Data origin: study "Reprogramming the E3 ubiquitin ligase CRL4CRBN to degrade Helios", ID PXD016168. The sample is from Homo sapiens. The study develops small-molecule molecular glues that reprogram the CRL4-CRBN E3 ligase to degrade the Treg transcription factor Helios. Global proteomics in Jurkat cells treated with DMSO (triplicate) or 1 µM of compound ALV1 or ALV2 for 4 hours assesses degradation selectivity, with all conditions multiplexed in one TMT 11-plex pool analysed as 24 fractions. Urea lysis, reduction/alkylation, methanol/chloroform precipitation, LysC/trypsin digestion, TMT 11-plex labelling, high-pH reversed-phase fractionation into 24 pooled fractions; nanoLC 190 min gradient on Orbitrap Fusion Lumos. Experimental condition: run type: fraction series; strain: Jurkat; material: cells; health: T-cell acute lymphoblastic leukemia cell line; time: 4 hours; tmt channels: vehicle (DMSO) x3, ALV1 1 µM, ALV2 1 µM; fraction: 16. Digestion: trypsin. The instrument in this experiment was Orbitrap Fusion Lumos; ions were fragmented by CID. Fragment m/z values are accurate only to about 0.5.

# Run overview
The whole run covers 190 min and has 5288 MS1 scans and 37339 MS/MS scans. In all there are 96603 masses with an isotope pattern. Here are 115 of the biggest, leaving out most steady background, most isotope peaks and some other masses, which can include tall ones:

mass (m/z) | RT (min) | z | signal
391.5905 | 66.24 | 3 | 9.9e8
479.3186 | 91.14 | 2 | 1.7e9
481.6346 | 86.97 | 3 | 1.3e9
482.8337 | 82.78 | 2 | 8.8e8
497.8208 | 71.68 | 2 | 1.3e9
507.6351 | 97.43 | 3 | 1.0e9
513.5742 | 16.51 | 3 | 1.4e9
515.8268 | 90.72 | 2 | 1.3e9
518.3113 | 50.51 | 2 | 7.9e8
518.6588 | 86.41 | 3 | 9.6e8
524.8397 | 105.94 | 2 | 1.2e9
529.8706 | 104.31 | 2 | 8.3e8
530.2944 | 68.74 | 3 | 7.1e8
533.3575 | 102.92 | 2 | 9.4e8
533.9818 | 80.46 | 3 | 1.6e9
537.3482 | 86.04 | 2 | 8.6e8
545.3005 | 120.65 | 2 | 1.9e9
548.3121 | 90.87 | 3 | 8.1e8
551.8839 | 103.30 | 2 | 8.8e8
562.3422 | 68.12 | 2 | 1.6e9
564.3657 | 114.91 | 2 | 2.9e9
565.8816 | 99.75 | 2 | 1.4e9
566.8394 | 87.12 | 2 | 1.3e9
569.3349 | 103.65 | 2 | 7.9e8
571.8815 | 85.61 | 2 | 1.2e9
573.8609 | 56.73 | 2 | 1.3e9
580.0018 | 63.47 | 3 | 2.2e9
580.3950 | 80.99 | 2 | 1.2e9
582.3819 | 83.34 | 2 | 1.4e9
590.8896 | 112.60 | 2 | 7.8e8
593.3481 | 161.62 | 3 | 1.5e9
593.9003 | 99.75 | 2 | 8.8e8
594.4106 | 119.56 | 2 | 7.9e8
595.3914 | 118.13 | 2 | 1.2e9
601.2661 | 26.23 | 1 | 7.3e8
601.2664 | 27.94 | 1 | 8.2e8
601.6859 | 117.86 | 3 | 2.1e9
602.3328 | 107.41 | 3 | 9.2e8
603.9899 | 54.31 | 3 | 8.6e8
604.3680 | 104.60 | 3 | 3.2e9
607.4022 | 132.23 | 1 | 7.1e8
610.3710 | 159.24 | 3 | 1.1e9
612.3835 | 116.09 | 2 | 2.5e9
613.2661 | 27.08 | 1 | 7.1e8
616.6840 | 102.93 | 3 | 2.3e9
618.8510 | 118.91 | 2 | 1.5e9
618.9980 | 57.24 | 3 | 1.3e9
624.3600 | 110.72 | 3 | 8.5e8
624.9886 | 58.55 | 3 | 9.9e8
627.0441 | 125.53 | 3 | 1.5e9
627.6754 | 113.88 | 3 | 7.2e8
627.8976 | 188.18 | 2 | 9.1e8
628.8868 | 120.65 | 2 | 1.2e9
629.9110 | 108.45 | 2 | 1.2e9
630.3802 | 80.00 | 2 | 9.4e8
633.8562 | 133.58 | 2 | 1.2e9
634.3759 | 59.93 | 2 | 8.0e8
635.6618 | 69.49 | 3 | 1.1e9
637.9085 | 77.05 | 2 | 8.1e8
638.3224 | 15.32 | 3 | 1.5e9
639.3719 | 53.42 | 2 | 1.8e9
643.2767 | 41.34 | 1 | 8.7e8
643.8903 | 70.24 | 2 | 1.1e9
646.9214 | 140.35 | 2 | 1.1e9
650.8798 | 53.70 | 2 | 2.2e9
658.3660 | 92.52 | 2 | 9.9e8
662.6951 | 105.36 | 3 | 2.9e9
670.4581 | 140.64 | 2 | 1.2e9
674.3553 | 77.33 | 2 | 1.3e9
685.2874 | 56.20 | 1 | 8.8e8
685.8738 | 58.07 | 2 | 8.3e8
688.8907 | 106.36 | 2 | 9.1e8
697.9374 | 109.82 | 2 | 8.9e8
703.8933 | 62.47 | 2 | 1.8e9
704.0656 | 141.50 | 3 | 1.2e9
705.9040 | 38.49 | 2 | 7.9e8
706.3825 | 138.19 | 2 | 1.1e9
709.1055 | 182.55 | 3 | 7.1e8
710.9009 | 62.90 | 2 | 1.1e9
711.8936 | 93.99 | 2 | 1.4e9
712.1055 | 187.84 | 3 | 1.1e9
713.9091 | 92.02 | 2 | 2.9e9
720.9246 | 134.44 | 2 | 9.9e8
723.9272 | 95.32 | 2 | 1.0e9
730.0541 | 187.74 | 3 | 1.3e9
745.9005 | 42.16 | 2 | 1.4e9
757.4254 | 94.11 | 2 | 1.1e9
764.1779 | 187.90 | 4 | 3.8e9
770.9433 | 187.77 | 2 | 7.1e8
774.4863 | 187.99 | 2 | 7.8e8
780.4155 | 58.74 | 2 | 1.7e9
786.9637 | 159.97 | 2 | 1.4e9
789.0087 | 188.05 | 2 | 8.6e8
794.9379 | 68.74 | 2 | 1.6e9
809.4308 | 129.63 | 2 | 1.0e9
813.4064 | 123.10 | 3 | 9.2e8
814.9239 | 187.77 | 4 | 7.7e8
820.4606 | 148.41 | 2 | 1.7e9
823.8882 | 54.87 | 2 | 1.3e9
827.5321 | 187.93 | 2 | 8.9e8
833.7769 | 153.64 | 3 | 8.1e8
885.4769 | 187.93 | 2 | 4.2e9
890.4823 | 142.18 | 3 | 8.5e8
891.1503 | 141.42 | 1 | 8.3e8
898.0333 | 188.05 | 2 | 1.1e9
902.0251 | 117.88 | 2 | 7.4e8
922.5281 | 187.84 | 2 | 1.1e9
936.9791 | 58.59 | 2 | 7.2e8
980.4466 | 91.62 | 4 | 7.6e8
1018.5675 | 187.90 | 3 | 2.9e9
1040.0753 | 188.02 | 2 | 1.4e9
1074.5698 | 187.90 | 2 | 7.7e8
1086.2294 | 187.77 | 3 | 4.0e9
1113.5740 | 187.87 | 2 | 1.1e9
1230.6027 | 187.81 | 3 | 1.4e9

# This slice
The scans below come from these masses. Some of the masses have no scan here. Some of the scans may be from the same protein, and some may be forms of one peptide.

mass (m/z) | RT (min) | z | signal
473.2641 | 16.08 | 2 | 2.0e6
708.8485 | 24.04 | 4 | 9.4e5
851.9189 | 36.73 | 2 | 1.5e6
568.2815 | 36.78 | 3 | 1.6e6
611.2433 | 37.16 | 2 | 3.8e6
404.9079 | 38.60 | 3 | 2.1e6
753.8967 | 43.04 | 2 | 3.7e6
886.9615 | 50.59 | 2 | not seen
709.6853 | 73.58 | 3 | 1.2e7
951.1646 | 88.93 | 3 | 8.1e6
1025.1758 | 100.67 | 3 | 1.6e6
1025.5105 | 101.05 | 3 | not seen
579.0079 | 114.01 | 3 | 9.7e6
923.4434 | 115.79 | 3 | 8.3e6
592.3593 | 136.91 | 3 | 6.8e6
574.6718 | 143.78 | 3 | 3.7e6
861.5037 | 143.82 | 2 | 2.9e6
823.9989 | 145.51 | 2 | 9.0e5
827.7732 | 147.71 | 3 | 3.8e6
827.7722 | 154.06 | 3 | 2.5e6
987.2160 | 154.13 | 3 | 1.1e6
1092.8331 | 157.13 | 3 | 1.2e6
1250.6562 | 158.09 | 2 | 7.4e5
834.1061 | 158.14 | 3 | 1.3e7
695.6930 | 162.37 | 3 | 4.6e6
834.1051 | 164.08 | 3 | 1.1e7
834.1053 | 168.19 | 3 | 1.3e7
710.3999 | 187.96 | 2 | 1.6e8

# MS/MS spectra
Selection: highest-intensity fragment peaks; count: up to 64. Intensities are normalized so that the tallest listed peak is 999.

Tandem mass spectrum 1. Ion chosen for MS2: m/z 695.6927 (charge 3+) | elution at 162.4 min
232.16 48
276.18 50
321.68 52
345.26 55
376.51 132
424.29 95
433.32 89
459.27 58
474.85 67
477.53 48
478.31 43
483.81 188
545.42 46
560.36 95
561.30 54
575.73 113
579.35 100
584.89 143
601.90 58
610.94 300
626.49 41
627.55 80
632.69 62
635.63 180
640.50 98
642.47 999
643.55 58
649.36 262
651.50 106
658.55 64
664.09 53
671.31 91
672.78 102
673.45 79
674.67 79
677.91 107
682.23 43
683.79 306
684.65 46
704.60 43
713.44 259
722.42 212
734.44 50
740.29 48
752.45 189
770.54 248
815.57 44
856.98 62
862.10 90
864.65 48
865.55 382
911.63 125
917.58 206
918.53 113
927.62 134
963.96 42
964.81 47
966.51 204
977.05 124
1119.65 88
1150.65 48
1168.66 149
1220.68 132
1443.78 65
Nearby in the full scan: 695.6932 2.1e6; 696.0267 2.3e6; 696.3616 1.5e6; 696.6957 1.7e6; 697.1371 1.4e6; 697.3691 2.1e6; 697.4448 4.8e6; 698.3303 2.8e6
Rank 1: (tmt)-C(cam)FNTLTN(deam)SFQPSLLGR
Estimated probability: 95%
Assignments: y2 (232.16); y3 (345.26); b5^2 (433.32); y8^2 (459.27); b6^2 (483.81); y5 (545.42); y10^2 (560.36); b8^2 (584.89); y11-H2O^2 (601.90); y11^2 (610.94); y6 (642.47); y6 iso1 (643.55); b9-H2O^2 (649.36); b3 (651.50); b10-H2O^2 (713.44); b10^2 (722.42); b4-H2O (734.44); b4 (752.45); y7 (770.54); b13-H2O^2 (862.10); b5 (865.55); y8 (917.58); y8 iso1 (918.53); b14^2 (927.62); b6 (966.51); y10 (1119.65); b8-H2O (1150.65); b8 (1168.66); y11 (1220.68); b10 (1443.78)

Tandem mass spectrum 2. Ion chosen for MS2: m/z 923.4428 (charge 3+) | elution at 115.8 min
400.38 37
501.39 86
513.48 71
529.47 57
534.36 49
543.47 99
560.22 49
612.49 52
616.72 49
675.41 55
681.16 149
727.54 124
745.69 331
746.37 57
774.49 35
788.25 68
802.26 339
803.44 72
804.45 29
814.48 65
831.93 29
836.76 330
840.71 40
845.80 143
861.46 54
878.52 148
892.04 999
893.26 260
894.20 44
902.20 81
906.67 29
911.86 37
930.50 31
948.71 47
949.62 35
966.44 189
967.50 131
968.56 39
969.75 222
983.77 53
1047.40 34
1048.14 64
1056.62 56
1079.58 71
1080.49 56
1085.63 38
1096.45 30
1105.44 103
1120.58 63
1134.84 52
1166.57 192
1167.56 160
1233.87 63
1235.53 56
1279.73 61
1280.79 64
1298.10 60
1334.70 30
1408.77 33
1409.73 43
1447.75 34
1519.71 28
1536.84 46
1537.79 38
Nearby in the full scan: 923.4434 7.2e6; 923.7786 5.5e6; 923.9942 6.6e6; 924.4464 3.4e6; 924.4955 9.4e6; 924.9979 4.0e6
Rank 1: (tmt)-GVDC(cam)LSSHFQELSIYQDQEQR
Estimated probability: 99%
Assignments: b3 (501.39); b8^2 (543.47); y5 (675.41); b10^2 (681.16); b11^2 (745.69); b5 (774.49); b12^2 (802.26); b13-H2O^2 (836.76); b13^2 (845.80); b6 (861.46); b14^2 (902.20); b7-H2O (930.50); y7 (966.44); y7 iso1 (967.50); b15^2 (983.77); y8 (1079.58); y8 iso1 (1080.49); b8 (1085.63); b17^2 (1105.44); y9 (1166.57); y9 iso1 (1167.56); b19^2 (1233.87); y10 (1279.73); y11 (1408.77); y12-NH3 (1519.71); y12 (1536.84); y12 iso1 (1537.79)

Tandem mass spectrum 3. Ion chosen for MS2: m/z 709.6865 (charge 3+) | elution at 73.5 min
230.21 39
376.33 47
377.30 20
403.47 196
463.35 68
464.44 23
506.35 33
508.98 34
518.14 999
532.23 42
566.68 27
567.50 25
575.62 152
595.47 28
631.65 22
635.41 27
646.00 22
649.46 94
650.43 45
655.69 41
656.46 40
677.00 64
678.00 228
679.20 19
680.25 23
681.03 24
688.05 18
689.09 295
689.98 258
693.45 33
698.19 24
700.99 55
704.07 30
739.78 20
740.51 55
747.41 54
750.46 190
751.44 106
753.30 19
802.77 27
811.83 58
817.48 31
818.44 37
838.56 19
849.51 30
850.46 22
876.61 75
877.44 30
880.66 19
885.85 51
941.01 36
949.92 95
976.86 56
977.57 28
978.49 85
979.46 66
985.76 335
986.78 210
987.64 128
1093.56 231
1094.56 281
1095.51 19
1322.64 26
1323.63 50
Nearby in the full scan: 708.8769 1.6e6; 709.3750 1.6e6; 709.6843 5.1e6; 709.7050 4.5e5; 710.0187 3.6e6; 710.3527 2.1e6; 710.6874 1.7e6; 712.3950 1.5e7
Rank 1: (tmt)-FEEDVEDGGDRWSK(tmt)
Estimated probability: 99%
Assignments: y1 (376.33); y4^2 (403.47); y2 (463.35); y2 iso1 (464.44); b2 (506.35); y7^2 (518.14); y8^2 or b8^2 (575.62); b3 (635.41); y3 (649.46); y3 iso1 (650.43); b4 (750.46); b4 iso1 (751.44); b5 (849.51); y6 (977.57); b6 (978.49); b6 iso1 (979.46); b7 (1093.56); b10 (1322.64)

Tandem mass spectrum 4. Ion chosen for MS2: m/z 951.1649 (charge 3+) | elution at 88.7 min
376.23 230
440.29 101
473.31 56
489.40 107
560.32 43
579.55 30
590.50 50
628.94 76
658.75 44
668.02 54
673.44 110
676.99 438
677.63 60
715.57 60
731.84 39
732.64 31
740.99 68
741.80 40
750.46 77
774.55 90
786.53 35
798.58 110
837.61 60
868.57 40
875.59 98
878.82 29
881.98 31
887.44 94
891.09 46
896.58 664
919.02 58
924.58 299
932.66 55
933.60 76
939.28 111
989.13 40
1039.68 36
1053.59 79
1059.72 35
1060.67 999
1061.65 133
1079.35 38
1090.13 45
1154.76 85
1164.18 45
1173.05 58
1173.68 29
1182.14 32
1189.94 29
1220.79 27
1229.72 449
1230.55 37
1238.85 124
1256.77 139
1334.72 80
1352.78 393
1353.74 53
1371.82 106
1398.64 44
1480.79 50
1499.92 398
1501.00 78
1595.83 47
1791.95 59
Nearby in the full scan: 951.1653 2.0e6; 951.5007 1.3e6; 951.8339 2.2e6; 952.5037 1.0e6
Rank 1: (tmt)-GSVSLTTGQPVDQPTTESC(cam)STLK(tmt)
Estimated probability: 99%
Assignments: y1 (376.23); b3 (473.31); y2 (489.40); b4 (560.32); y3 (590.50); b5 (673.44); y10^2 (676.99); y11^2 (740.99); b13^2 (750.46); b6 (774.55); y12^2 (798.58); y5 (837.61); b7 (875.59); y14-H2O^2 (887.44); b16-H2O^2 (891.09); y14^2 (896.58); y6 (924.58); b8 (932.66); y16^2 (989.13); y17^2 (1039.68); y7 (1053.59); b9 (1060.67); b9 iso1 (1061.65); y18^2 (1090.13); y8 (1154.76); b21^2 (1182.14); b22-H2O^2 (1229.72); b22^2 (1238.85); b11 (1256.77); y10-H2O (1334.72); y10 (1352.78); y10 iso1 (1353.74); b12 (1371.82); y11 (1480.79); b13 (1499.92); b13 iso1 (1501.00); y12 (1595.83); y14 (1791.95)

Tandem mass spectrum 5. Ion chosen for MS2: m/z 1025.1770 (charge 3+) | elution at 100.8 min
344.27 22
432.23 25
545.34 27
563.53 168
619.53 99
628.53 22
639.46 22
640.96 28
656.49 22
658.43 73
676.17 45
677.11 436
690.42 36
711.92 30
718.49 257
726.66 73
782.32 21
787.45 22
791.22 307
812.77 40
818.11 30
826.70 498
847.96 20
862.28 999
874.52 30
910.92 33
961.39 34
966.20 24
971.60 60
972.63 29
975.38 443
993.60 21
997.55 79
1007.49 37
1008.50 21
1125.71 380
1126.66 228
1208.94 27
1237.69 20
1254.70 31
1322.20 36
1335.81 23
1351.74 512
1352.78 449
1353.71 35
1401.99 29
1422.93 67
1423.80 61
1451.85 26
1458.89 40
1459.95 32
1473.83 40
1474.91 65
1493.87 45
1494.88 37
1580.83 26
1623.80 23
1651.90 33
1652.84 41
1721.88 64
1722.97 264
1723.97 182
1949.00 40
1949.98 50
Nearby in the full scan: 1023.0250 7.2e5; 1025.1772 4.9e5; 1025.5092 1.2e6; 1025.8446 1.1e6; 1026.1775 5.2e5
Rank 1: (tmt)-NVGRPPEEEDVEAAPEPGPSELLC(cam)PR
Estimated probability: 99%
Assignments: b1 (344.27); y3 (432.23); y4 (545.34); y10^2 (563.53); b9^2 (619.53); b4-NH3 (639.46); b4 (656.49); y5 (658.43); b10^2 (677.11); y13^2 (711.92); b11^2 (726.66); y6 (787.45); b12^2 (791.22); b13^2 (826.70); b14^2 (862.28); y7 (874.52); b16-H2O^2 (966.20); y8 (971.60); y8 iso1 (972.63); b16^2 (975.38); y10 (1125.71); y10 iso1 (1126.66); y11 (1254.70); b10-NH3 (1335.81); y12 (1351.74); b24^2 (1401.99); y13 (1422.93); b11 (1451.85); y14 (1493.87); y14 iso1 (1494.88); b12 (1580.83); b13 (1651.90); b13 iso1 (1652.84); y16 (1721.88); b14 (1722.97); b14 iso1 (1723.97); b16 (1949.00); b16 iso1 (1949.98)

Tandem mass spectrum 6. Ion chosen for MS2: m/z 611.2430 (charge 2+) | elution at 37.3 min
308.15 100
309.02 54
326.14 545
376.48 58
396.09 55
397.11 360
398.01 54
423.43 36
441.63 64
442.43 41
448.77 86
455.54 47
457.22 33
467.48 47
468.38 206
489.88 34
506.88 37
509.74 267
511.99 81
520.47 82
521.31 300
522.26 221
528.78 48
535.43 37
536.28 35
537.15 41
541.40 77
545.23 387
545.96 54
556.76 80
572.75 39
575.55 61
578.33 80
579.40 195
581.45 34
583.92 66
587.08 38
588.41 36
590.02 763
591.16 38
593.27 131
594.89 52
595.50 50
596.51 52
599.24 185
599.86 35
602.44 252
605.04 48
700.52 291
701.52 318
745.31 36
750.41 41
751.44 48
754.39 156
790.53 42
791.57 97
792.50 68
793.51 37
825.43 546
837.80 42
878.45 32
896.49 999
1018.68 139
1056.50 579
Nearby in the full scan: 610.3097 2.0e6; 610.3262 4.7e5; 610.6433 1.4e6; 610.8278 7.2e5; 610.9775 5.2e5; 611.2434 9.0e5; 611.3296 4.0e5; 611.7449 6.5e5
Rank 1: (tmt)-YDDMAAC(cam)M(ox)
Estimated probability: 99%
Assignments: y2-H2O (308.15); y2 (326.14); y3 (397.11); y3 iso1 (398.01); y4 (468.38); a3 (595.50); y5 (599.24); precursor-H2O^2 (602.44); b4 (754.39); b5 (825.43); b6-H2O (878.45); b6 (896.49); b7 (1056.50)

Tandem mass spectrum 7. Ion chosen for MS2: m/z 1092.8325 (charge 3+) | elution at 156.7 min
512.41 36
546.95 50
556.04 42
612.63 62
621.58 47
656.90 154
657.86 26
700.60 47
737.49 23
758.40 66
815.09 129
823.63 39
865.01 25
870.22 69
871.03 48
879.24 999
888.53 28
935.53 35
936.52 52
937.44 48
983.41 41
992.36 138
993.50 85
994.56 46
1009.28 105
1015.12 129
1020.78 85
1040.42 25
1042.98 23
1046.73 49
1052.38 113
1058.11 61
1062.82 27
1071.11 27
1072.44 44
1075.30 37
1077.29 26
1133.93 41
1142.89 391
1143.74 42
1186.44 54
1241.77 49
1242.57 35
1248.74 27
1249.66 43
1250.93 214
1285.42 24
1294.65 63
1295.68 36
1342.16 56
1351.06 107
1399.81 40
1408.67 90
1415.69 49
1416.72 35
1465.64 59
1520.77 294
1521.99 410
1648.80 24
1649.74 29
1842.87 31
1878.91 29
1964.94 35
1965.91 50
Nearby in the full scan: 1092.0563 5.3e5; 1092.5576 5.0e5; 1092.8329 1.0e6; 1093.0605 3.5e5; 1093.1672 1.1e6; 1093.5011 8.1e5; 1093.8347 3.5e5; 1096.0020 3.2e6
Rank 1: (tmt)-ALHGEATNSMASDNQPEGMISESLDNLES
Estimated probability: 99%
Assignments: b8^2 (512.41); b9^2 (556.04); b10^2 (621.58); b11^2 (656.90); b12^2 (700.60); b5 (737.49); b14^2 (815.09); b15^2 (879.24); y8-H2O (888.53); b17^2 (992.36); b18^2 (1020.78); b20^2 (1142.89); b22^2 (1250.93); b24^2 (1351.06); b12 (1399.81); y14 (1520.77); b27^2 (1521.99); y15 (1648.80); y15 iso1 (1649.74); b17-NH3 (1965.91)

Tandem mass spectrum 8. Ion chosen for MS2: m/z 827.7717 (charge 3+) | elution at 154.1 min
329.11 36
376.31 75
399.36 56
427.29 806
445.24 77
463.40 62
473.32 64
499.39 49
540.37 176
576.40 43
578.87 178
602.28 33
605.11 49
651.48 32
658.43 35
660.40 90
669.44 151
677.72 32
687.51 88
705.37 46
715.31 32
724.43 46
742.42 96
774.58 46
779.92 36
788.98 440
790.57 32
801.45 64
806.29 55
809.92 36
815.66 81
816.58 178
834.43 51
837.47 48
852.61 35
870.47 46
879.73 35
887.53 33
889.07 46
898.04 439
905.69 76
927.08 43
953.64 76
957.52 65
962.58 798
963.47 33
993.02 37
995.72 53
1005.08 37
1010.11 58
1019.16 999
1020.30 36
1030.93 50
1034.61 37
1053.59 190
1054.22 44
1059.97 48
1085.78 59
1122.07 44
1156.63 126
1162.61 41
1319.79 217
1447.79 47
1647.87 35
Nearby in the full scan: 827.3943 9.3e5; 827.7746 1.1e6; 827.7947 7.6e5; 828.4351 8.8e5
Rank 1: none found

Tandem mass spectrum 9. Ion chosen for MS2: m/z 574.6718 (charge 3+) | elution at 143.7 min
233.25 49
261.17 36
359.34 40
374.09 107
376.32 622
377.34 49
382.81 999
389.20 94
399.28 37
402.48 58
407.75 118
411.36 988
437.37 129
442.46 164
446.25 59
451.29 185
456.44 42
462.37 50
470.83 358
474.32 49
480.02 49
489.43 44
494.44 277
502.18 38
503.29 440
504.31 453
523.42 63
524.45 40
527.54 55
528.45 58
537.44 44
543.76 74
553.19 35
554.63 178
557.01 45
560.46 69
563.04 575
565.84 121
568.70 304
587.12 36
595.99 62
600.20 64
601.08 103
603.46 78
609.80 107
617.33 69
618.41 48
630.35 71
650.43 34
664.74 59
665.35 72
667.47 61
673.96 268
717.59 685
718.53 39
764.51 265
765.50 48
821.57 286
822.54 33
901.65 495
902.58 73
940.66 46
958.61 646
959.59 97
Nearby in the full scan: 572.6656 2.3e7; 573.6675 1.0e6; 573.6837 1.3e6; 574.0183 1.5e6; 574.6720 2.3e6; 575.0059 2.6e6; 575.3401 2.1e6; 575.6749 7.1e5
Rank 1: (tmt)-LLFNPSGPYQK(tmt)
Estimated probability: 99%
Assignments: y1 (376.32); y1 iso1 (377.34); y4^2 (382.81); b5^2 (407.75); y5^2 (411.36); b6-H2O^2 (442.46); b6^2 (451.29); b2 (456.44); b7-H2O^2 (470.83); y7-H2O^2 (494.44); y7^2 (503.29); y2 (504.31); b8^2 (528.45); y8^2 (560.46); precursor-H2O^3 (568.70); b9-H2O^2 (601.08); b3 (603.46); b9^2 (609.80); y3-NH3 (650.43); y3 (667.47); b10^2 (673.96); b4 (717.59); b4 iso1 (718.53); y4 (764.51); y4 iso1 (765.50); y5 (821.57); y5 iso1 (822.54); b6 (901.65); b6 iso1 (902.58); b7 (958.61); b7 iso1 (959.59)

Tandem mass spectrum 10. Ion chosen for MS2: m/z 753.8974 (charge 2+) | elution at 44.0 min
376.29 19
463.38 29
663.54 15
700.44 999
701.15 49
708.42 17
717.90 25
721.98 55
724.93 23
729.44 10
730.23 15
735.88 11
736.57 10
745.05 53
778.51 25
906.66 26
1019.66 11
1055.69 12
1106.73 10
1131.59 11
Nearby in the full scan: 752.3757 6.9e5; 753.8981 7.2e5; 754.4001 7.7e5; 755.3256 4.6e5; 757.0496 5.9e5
Rank 1: AEEASLQDSLSK(tmt)
Estimated probability: 90%
Assignments: y2 (463.38); y4 (663.54); b7 (729.44); precursor-H2O^2 (745.05); y5 (778.51); y6 (906.66); b11 (1131.59)

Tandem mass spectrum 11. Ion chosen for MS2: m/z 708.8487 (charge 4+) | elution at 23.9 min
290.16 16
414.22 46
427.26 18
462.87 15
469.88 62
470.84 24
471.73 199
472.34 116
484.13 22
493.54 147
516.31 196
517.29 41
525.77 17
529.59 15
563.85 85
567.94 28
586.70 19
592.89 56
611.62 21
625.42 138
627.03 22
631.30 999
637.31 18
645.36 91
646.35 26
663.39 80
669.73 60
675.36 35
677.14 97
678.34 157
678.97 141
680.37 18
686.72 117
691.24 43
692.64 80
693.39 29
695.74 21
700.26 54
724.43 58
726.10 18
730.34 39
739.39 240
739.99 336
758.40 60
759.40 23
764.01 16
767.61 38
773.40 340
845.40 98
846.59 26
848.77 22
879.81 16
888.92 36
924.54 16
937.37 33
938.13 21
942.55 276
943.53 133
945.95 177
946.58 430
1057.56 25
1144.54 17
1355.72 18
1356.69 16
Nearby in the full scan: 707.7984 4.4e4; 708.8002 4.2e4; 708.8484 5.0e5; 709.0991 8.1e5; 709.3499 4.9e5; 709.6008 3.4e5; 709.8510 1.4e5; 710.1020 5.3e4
Rank 1: (tmt)-SGVVRPDGHSQGAPNSDPSLEPEDR
Estimated probability: 99%
Assignments: y2 (290.16); y8^2 (471.73); b13^3 (493.54); y4 (516.31); y4 iso1 (517.29); b15^3 or y10-H2O^2 (563.85); b9^2 (567.94); b10^2 (611.62); b17^3 (631.30); y5 (645.36); y5 iso1 (646.35); b18^3 (663.39); b11^2 (675.36); y12^2 (678.34); b19-H2O^3 or b19-NH3^3 (686.72); b13^2 (739.39); y6 (758.40); y6 iso1 (759.40); b21^3 (773.40); y7 (845.40); y7 iso1 (846.59); y8 (942.55); y8 iso1 (943.53); b17^2 (945.95); y9 (1057.56); y10 (1144.54); y12 (1355.72); y12 iso1 (1356.69)

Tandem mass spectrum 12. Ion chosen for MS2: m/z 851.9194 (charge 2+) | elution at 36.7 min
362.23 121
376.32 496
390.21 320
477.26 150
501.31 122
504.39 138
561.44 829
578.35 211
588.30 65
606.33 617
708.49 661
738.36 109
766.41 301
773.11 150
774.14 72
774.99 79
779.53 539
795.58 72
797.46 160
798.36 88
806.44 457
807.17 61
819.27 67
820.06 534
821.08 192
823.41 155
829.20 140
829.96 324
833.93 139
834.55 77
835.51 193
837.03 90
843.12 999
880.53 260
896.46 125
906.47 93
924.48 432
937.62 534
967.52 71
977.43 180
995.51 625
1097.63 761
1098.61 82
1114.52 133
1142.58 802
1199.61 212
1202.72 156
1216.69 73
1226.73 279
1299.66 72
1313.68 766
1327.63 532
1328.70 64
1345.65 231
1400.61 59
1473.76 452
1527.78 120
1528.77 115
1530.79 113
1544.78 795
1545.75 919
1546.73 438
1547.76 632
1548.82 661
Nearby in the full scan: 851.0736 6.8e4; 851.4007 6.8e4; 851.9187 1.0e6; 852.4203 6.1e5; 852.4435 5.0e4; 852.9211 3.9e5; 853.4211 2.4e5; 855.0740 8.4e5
Rank 1: (tmt)-C(cam)SEC(cam)GTAFGQK(tmt)
Estimated probability: 99%
Assignments: a1 (362.23); y1 (376.32); b1 (390.21); b2 (477.26); y2 (504.39); y3 (561.44); a3 (578.35); b3-H2O (588.30); b3 (606.33); y4 (708.49); a4 (738.36); b4 (766.41); y5 (779.53); b5 (823.41); precursor-H2O^2 (843.12); y6 (880.53); a6 (896.46); b6-H2O (906.47); b6 (924.48); y7 (937.62); a7 (967.52); b7-H2O (977.43); b7 (995.51); y8 (1097.63); y8 iso1 (1098.61); a8 (1114.52); b8 (1142.58); b9 (1199.61); y9 (1226.73); a10 (1299.66); y10 (1313.68); b10 (1327.63); b10 iso1 (1328.70)

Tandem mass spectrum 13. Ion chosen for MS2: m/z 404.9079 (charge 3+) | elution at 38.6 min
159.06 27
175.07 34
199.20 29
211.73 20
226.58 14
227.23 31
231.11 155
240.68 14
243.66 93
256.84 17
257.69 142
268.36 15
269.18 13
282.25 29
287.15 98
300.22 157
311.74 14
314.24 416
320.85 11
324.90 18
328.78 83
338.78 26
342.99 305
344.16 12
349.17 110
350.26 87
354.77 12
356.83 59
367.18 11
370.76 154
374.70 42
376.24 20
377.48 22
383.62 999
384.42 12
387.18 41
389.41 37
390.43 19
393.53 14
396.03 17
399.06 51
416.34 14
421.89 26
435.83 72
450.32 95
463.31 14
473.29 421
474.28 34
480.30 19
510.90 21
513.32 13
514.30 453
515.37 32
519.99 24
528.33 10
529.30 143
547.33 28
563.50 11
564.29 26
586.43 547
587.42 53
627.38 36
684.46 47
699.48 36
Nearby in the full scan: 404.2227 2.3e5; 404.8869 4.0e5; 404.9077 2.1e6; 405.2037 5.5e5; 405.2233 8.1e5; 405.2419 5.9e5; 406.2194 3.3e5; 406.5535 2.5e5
Rank 1: (tmt)-M(ox)HLLGQLR
Estimated probability: 99%
Assignments: y1 (175.07); b2^2 (257.69); b3^2 (314.24); a1 (349.17); b4^2 (370.76); y4 (473.29); y4 iso1 (474.28); b2 (514.30); b2 iso1 (515.37); b7^2 (519.99); y5 (586.43); y5 iso1 (587.42); b3 (627.38); y6 (699.48)

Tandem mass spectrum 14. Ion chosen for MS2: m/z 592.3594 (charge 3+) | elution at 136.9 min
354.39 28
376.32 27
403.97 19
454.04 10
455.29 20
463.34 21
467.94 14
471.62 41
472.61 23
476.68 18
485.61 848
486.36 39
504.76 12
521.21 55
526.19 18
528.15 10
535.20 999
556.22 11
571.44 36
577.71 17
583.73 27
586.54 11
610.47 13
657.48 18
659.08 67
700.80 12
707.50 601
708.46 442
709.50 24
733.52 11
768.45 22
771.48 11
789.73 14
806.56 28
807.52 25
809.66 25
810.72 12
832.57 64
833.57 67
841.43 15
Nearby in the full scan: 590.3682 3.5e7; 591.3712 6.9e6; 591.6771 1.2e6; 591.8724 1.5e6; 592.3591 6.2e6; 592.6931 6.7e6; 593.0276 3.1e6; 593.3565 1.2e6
Rank 1: (tmt)-AVYIGVHVPFSK(tmt)
Estimated probability: 99%
Assignments: y4^2 (354.39); y1 (376.32); y2 (463.34); b7^2 (485.61); b8^2 (535.20); y4 (707.50); y5 (806.56); b6 (832.57)

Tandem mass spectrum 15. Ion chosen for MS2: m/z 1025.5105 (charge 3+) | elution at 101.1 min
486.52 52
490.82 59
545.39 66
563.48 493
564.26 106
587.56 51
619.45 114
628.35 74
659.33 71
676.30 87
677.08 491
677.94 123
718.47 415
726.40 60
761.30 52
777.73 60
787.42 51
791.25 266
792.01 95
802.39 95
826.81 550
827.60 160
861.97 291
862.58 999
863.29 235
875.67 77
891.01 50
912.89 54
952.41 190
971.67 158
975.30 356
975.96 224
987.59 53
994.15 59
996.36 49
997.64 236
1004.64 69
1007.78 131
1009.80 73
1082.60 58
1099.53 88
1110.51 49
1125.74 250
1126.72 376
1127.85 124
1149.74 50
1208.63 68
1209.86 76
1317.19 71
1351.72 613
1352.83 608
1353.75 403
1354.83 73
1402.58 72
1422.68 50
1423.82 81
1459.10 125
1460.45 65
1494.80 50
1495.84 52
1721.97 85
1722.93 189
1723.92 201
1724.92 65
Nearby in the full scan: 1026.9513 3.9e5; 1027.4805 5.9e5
Rank 1: (tmt)-NVGRPPEEEDVEAAPEPGPSELLC(cam)PR at M+1
Estimated probability: 90%
Assignments: y8^2 (486.52); y4 (545.39); y10^2 (563.48); b9^2 (619.45); b10^2 (677.08); y6 (787.42); b12^2 (791.25); b13^2 (826.81); y8 (971.67); b16^2 (975.30); y10 (1125.74); b21^2 (1208.63); y12 (1351.72); a11 (1423.82); y16 (1721.97); b14 (1722.93); b14 iso1 (1723.92)

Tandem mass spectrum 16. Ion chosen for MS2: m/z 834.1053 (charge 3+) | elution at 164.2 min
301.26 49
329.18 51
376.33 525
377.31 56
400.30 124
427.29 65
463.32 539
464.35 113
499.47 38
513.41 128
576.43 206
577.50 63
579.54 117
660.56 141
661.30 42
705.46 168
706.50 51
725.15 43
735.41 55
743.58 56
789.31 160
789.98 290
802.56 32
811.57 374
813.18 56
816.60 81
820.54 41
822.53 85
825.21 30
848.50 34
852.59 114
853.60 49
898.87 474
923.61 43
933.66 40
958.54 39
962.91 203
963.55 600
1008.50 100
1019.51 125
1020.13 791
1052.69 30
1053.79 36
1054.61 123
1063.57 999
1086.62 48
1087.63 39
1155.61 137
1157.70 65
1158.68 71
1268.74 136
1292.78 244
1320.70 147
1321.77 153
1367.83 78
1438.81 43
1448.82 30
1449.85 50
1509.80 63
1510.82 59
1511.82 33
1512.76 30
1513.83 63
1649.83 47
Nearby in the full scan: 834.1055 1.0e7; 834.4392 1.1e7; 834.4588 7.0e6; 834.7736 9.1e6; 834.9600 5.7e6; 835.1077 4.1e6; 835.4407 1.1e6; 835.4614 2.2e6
Rank 1: (tmt)-GIVDQ(deam)SQQAYQEAFEISK(tmt)
Estimated probability: 80%
Close rivals: (tmt)-GIVDQSQ(deam)QAYQEAFEISK(tmt) (confidence 15%)
Assignments, assuming the first: y1 (376.33); y1 iso1 (377.31); b2 (400.30); y2 (463.32); y2 iso1 (464.35); b3 (499.47); y3 (576.43); y3 iso1 (577.50); b9^2 (579.54); y4 (705.46); y4 iso1 (706.50); b5 (743.58); b12^2 (789.31); a6 (802.56); y5 (852.59); y5 iso1 (853.60); b14^2 (898.87); y6 (923.61); b7 (958.54); b15^2 (962.91); b16^2 (1019.51); y7 (1052.69); b8 (1086.62); b8 iso1 (1087.63); b9 (1157.70); b10 (1320.70); b10 iso1 (1321.77); b11 (1448.82)

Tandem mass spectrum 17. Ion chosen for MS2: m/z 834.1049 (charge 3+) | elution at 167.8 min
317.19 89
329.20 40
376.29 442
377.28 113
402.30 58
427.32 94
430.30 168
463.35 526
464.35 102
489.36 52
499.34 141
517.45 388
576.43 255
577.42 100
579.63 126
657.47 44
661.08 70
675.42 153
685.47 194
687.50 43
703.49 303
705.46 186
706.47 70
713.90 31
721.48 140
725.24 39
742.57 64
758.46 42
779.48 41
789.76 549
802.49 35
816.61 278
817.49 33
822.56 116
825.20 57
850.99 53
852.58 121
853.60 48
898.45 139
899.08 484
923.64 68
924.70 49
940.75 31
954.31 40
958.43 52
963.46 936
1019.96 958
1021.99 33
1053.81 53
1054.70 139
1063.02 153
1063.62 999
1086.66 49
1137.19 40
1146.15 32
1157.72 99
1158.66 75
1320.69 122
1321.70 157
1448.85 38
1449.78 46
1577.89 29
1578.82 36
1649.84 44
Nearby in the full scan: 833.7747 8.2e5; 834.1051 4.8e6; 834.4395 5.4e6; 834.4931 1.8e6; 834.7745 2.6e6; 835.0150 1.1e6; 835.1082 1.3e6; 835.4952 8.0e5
Rank 1: (tmt)-GIVDQSQ(deam)QAYQEAFEISK(tmt)
Estimated probability: 80%
Close rivals: (tmt)-GIVDQ(deam)SQQAYQEAFEISK(tmt) (confidence 10%); (tmt)-GIVDQSQQ(deam)AYQEAFEISK(tmt) (confidence 10%)
Assignments, assuming the first: y1 (376.29); y1 iso1 (377.28); y2 (463.35); y2 iso1 (464.35); b3 (499.34); y3 (576.43); y3 iso1 (577.42); b9^2 (579.63); b10^2 (661.08); y4-H2O (687.50); y4 (705.46); y4 iso1 (706.47); b5 (742.57); b12^2 (789.76); b13^2 (825.20); y5 (852.58); y5 iso1 (853.60); b14^2 (898.45); y6 (923.64); y6 iso1 (924.70); b7 (958.43); b16^2 (1019.96); b17^2 (1063.02); b8 (1086.66); b9 (1157.72); b9 iso1 (1158.66); b10 (1320.69); b11 (1448.85); b12 (1577.89)

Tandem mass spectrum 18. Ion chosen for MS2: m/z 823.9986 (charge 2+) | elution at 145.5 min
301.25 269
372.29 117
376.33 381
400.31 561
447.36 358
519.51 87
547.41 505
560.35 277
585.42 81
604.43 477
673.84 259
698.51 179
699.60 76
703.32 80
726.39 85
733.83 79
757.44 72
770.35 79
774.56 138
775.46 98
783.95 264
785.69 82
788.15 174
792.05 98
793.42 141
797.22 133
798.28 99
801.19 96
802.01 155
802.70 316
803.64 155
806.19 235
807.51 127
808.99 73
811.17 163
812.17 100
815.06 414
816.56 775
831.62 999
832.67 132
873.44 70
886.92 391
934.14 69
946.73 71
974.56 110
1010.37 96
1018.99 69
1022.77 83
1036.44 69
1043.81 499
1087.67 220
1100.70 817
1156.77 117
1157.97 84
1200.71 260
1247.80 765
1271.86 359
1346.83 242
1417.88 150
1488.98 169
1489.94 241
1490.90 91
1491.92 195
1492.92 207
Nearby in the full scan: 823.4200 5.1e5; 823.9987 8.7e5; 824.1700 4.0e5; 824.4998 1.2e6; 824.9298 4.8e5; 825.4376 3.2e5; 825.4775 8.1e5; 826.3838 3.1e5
Rank 1: (tmt)-AVFGPDGTLLAK(tmt)
Estimated probability: 99%
Assignments: b1 (301.25); a2 (372.29); y1 (376.33); b2 (400.31); y2 (447.36); a3 (519.51); b3 (547.41); y3 (560.35); b4 (604.43); y5-NH3 (757.44); y5 (774.56); precursor-H2O^2 (815.06); b6 (816.56); y6 (831.62); y6 iso1 (832.67); b7 (873.44); y7 (946.73); b8 (974.56); y8 (1043.81); b9 (1087.67); y9 (1100.70); b10 (1200.71); y10 (1247.80); b11 (1271.86); y11 (1346.83)

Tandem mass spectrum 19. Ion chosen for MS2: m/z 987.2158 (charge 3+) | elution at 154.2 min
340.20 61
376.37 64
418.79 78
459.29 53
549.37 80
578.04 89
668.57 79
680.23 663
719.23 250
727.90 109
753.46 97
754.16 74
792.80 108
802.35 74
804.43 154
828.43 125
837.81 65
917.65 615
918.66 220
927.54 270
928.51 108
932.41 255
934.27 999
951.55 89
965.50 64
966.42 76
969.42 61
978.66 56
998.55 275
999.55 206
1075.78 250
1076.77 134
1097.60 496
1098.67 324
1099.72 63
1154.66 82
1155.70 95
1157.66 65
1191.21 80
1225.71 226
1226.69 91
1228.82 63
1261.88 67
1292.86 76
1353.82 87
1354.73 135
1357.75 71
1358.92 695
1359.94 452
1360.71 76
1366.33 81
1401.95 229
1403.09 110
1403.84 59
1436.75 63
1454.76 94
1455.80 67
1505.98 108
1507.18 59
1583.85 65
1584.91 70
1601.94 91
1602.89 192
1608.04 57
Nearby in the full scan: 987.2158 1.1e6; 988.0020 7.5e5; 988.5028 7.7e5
Rank 1: (tmt)-FQYC(cam)VAVGAQTFPSVSAPSK(tmt)K(tmt)
Estimated probability: 99%
Assignments: y1 (376.37); y4^2 (459.29); b7^2 (549.37); b8^2 (578.04); y9^2 (680.23); b11^2 (727.90); y10^2 (753.46); y11^2 (804.43); b4 (828.43); y4 (917.65); y4 iso1 (918.66); b5 (927.54); b5 iso1 (928.51); y14^2 (932.41); b15-H2O^2 (934.27); b6 (998.55); b6 iso1 (999.55); y6 (1075.78); y6 iso1 (1076.77); b7 (1097.60); b7 iso1 (1098.67); b8 (1154.66); b9 (1225.71); b9 iso1 (1226.69); y8 (1261.88); b10 (1353.82); y9 (1358.92); y9 iso1 (1359.94); b11-H2O (1436.75); b11 (1454.76); b11 iso1 (1455.80); y10 (1505.98); b12-H2O (1583.85); b12-NH3 (1584.91); b12 (1601.94)

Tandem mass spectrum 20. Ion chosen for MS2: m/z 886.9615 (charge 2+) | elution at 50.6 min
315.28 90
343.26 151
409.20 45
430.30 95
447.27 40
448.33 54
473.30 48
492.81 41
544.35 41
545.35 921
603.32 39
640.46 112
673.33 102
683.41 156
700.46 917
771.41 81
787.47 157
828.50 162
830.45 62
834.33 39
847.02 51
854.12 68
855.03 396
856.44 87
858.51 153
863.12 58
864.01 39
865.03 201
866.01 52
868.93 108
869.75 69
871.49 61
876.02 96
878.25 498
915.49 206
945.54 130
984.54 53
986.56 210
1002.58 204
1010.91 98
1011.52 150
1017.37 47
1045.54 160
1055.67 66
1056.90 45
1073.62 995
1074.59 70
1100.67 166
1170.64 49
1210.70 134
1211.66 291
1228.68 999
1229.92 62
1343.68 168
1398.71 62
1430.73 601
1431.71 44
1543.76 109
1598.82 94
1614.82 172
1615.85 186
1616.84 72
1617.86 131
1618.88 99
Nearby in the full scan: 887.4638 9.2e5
Rank 1: (tmt)-ISDQNASGAPPMTVR
Estimated probability: 99%
Assignments: a1 (315.28); b1 (343.26); b2 (430.30); b3 (545.35); y5 (603.32); b4 (673.33); y6-NH3 (683.41); y6 (700.46); y7 (771.41); b5 (787.47); y8 (828.50); a6 (830.45); b6 (858.51); precursor-H2O^2 (878.25); y9 (915.49); b7 (945.54); b8-H2O (984.54); y10 (986.56); b8 (1002.58); b9-H2O (1055.67); b9 (1073.62); b9 iso1 (1074.59); y11 (1100.67); b10 (1170.64); y12-H2O (1210.70); y12-NH3 (1211.66); y12 (1228.68); y13 (1343.68); b12 (1398.71); y14 (1430.73); y14 iso1 (1431.71); b14 (1598.82)

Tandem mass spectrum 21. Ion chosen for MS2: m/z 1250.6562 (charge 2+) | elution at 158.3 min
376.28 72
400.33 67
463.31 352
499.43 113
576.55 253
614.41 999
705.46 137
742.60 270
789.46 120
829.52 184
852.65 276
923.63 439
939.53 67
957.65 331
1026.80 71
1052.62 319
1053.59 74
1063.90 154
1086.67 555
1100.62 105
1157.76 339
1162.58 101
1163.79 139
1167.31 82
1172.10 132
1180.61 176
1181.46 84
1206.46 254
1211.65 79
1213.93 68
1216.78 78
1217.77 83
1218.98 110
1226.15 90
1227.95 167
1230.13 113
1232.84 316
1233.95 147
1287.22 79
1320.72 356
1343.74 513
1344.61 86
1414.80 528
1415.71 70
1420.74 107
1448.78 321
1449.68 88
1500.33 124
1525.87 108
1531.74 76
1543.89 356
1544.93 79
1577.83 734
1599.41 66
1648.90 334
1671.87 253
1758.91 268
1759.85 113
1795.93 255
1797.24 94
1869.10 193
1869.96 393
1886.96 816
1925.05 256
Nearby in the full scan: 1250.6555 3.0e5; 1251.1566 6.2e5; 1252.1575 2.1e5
Rank 1: (tmt)-GIVDQSQQ(deam)AYQEAFEISK(tmt)
Estimated probability: 99%
Assignments: y1 (376.28); b2 (400.33); y2 (463.31); b3 (499.43); y3 (576.55); b4 (614.41); y4 (705.46); b5 (742.60); b6 (829.52); y5 (852.65); y6 (923.63); b7-H2O (939.53); b7 (957.65); y7 (1052.62); y7 iso1 (1053.59); b8 (1086.67); b9 (1157.76); y8 (1180.61); y8 iso1 (1181.46); b10 (1320.72); y9 (1343.74); y9 iso1 (1344.61); y10 (1414.80); y10 iso1 (1415.71); b11 (1448.78); b11 iso1 (1449.68); y11-H2O (1525.87); y11 (1543.89); y11 iso1 (1544.93); b12 (1577.83); b13 (1648.90); y12 (1671.87); y13 (1758.91); y13 iso1 (1759.85); b14 (1795.93); y14-NH3 (1869.96); y14 (1886.96); b15 (1925.05)

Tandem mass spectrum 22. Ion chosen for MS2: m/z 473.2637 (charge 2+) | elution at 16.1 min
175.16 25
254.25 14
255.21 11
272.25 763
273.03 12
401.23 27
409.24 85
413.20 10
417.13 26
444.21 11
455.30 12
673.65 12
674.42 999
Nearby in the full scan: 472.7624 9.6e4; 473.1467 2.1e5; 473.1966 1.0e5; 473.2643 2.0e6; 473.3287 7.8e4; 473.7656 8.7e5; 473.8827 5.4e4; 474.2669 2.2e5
Rank 1: unassigned

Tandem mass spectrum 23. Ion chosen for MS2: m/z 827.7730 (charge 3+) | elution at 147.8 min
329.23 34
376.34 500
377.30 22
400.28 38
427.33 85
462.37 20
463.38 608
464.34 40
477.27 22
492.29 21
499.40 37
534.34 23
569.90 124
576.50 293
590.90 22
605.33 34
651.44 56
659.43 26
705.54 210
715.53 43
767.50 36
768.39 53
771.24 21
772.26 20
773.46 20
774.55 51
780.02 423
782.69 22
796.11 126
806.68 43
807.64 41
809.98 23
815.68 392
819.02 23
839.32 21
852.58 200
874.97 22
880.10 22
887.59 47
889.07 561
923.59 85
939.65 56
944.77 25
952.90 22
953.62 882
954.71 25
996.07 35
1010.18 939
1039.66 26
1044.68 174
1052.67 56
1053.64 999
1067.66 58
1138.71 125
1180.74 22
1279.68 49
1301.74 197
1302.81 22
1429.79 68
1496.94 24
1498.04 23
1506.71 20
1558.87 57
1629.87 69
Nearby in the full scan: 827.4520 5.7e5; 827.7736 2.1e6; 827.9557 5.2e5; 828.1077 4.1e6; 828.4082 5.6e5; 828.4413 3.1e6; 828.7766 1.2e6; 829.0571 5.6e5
Against scan 21, the neutral mass is about 19.00 Da lighter. The peaks in common include scan 21's y1, y2, y3, y4, y5, y6, y7 and y8. Moved by the same mass: scan 21's b8 to 1067.66, b9 to 1138.71, b10 to 1301.74, b11 to 1429.79, b12 to 1558.87.
Rank 1: (tmt)-GIVD(-h2o)QSQQAYQEAFEISK(tmt)
Estimated probability: 60%
Close rivals: (tmt)-GIVDQS(-h2o)QQAYQEAFEISK(tmt) (confidence 30%)
Assignments, assuming the first: y1 (376.34); y1 iso1 (377.30); b2 (400.28); y6^2 (462.37); y2 (463.38); y2 iso1 (464.34); b3 (499.40); b9^2 (569.90); y3 (576.50); y8^2 (590.90); b10^2 (651.44); y4 (705.54); b11^2 (715.53); b12^2 (780.02); b13^2 (815.68); y5 (852.58); b14^2 (889.07); y6 (923.59); b7 (939.65); b15^2 (953.62); b16^2 (1010.18); a8 (1039.66); b17-H2O^2 (1044.68); y7 (1052.67); b17^2 (1053.64); b8 (1067.66); b9 (1138.71); y8 (1180.74); b10 (1301.74); b10 iso1 (1302.81); b11 (1429.79); b12 (1558.87); b13 (1629.87)

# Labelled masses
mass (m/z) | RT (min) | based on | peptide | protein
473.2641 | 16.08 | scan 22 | unassigned | -
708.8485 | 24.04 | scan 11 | (tmt)-SGVVRPDGHSQGAPNSDPSLEPEDR | ADAR
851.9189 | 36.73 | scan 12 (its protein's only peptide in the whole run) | (tmt)-C(cam)SEC(cam)GTAFGQK(tmt) | ZNF146 (rests on one peptide)
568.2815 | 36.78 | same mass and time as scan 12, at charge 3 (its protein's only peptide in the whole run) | (tmt)-C(cam)SEC(cam)GTAFGQK(tmt) | ZNF146 (rests on one peptide)
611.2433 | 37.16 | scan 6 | (tmt)-YDDMAAC(cam)M(ox) | YWHAZ
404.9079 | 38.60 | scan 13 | (tmt)-M(ox)HLLGQLR | OAS3
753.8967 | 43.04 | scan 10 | AEEASLQDSLSK(tmt) | CROCC (or a close relative)
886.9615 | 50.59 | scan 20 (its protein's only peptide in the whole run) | (tmt)-ISDQNASGAPPMTVR | TBC1D22B (rests on one peptide)
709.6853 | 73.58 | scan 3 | (tmt)-FEEDVEDGGDRWSK(tmt) | SLC4A7
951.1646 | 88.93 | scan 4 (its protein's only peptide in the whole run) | (tmt)-GSVSLTTGQPVDQPTTESC(cam)STLK(tmt) | ZNF644 (rests on one peptide)
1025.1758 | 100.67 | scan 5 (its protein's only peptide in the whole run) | (tmt)-NVGRPPEEEDVEAAPEPGPSELLC(cam)PR | SOCS7 (rests on one peptide)
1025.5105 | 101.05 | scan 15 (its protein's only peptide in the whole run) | (tmt)-NVGRPPEEEDVEAAPEPGPSELLC(cam)PR at M+1 | SOCS7 (rests on one peptide)
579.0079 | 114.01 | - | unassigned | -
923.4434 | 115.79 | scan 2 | (tmt)-GVDC(cam)LSSHFQELSIYQDQEQR | ADAR
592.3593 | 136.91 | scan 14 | (tmt)-AVYIGVHVPFSK(tmt) | SLC4A7
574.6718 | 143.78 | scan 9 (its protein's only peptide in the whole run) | (tmt)-LLFNPSGPYQK(tmt) | CKLF (rests on one peptide)
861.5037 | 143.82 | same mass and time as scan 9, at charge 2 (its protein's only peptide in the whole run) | (tmt)-LLFNPSGPYQK(tmt) | CKLF (rests on one peptide)
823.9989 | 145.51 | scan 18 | (tmt)-AVFGPDGTLLAK(tmt) | NIT2
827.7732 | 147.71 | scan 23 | (tmt)-GIVD(-h2o)QSQQAYQEAFEISK(tmt) (site uncertain) | YWHAZ
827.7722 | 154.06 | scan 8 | unassigned | -
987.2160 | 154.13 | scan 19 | (tmt)-FQYC(cam)VAVGAQTFPSVSAPSK(tmt)K(tmt) | ADAR
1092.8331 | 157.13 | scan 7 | (tmt)-ALHGEATNSMASDNQPEGMISESLDNLES | ADAR
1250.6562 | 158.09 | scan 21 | (tmt)-GIVDQSQQ(deam)AYQEAFEISK(tmt) | YWHAZ
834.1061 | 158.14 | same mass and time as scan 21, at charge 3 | (tmt)-GIVDQSQQ(deam)AYQEAFEISK(tmt) | YWHAZ
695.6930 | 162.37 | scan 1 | (tmt)-C(cam)FNTLTN(deam)SFQPSLLGR | ADAR
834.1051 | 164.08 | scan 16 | (tmt)-GIVDQ(deam)SQQAYQEAFEISK(tmt) (site uncertain) | YWHAZ
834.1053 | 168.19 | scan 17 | (tmt)-GIVDQSQ(deam)QAYQEAFEISK(tmt) (site uncertain) | YWHAZ
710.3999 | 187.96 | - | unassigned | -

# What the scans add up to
- Scans 1, 2, 7, 11 and 19: 5 peptides of Double-stranded RNA-specific adenosine deaminase (ADAR, P55265). These scans cover residues 122-142, 208-232, 646-666, 679-707 and 851-866 of its 1226 residues.
- Scans 3 and 14: 2 peptides of Sodium bicarbonate cotransporter 3 (SLC4A7, Q9Y6M7). These scans cover residues 42-53 and 138-151 of its 1214 residues.
- Scans 6, 16, 17, 21 and 23: 2 peptides of 14-3-3 protein zeta/delta (YWHAZ, P63104). These scans cover residues 19-26 and 140-157 of its 245 residues.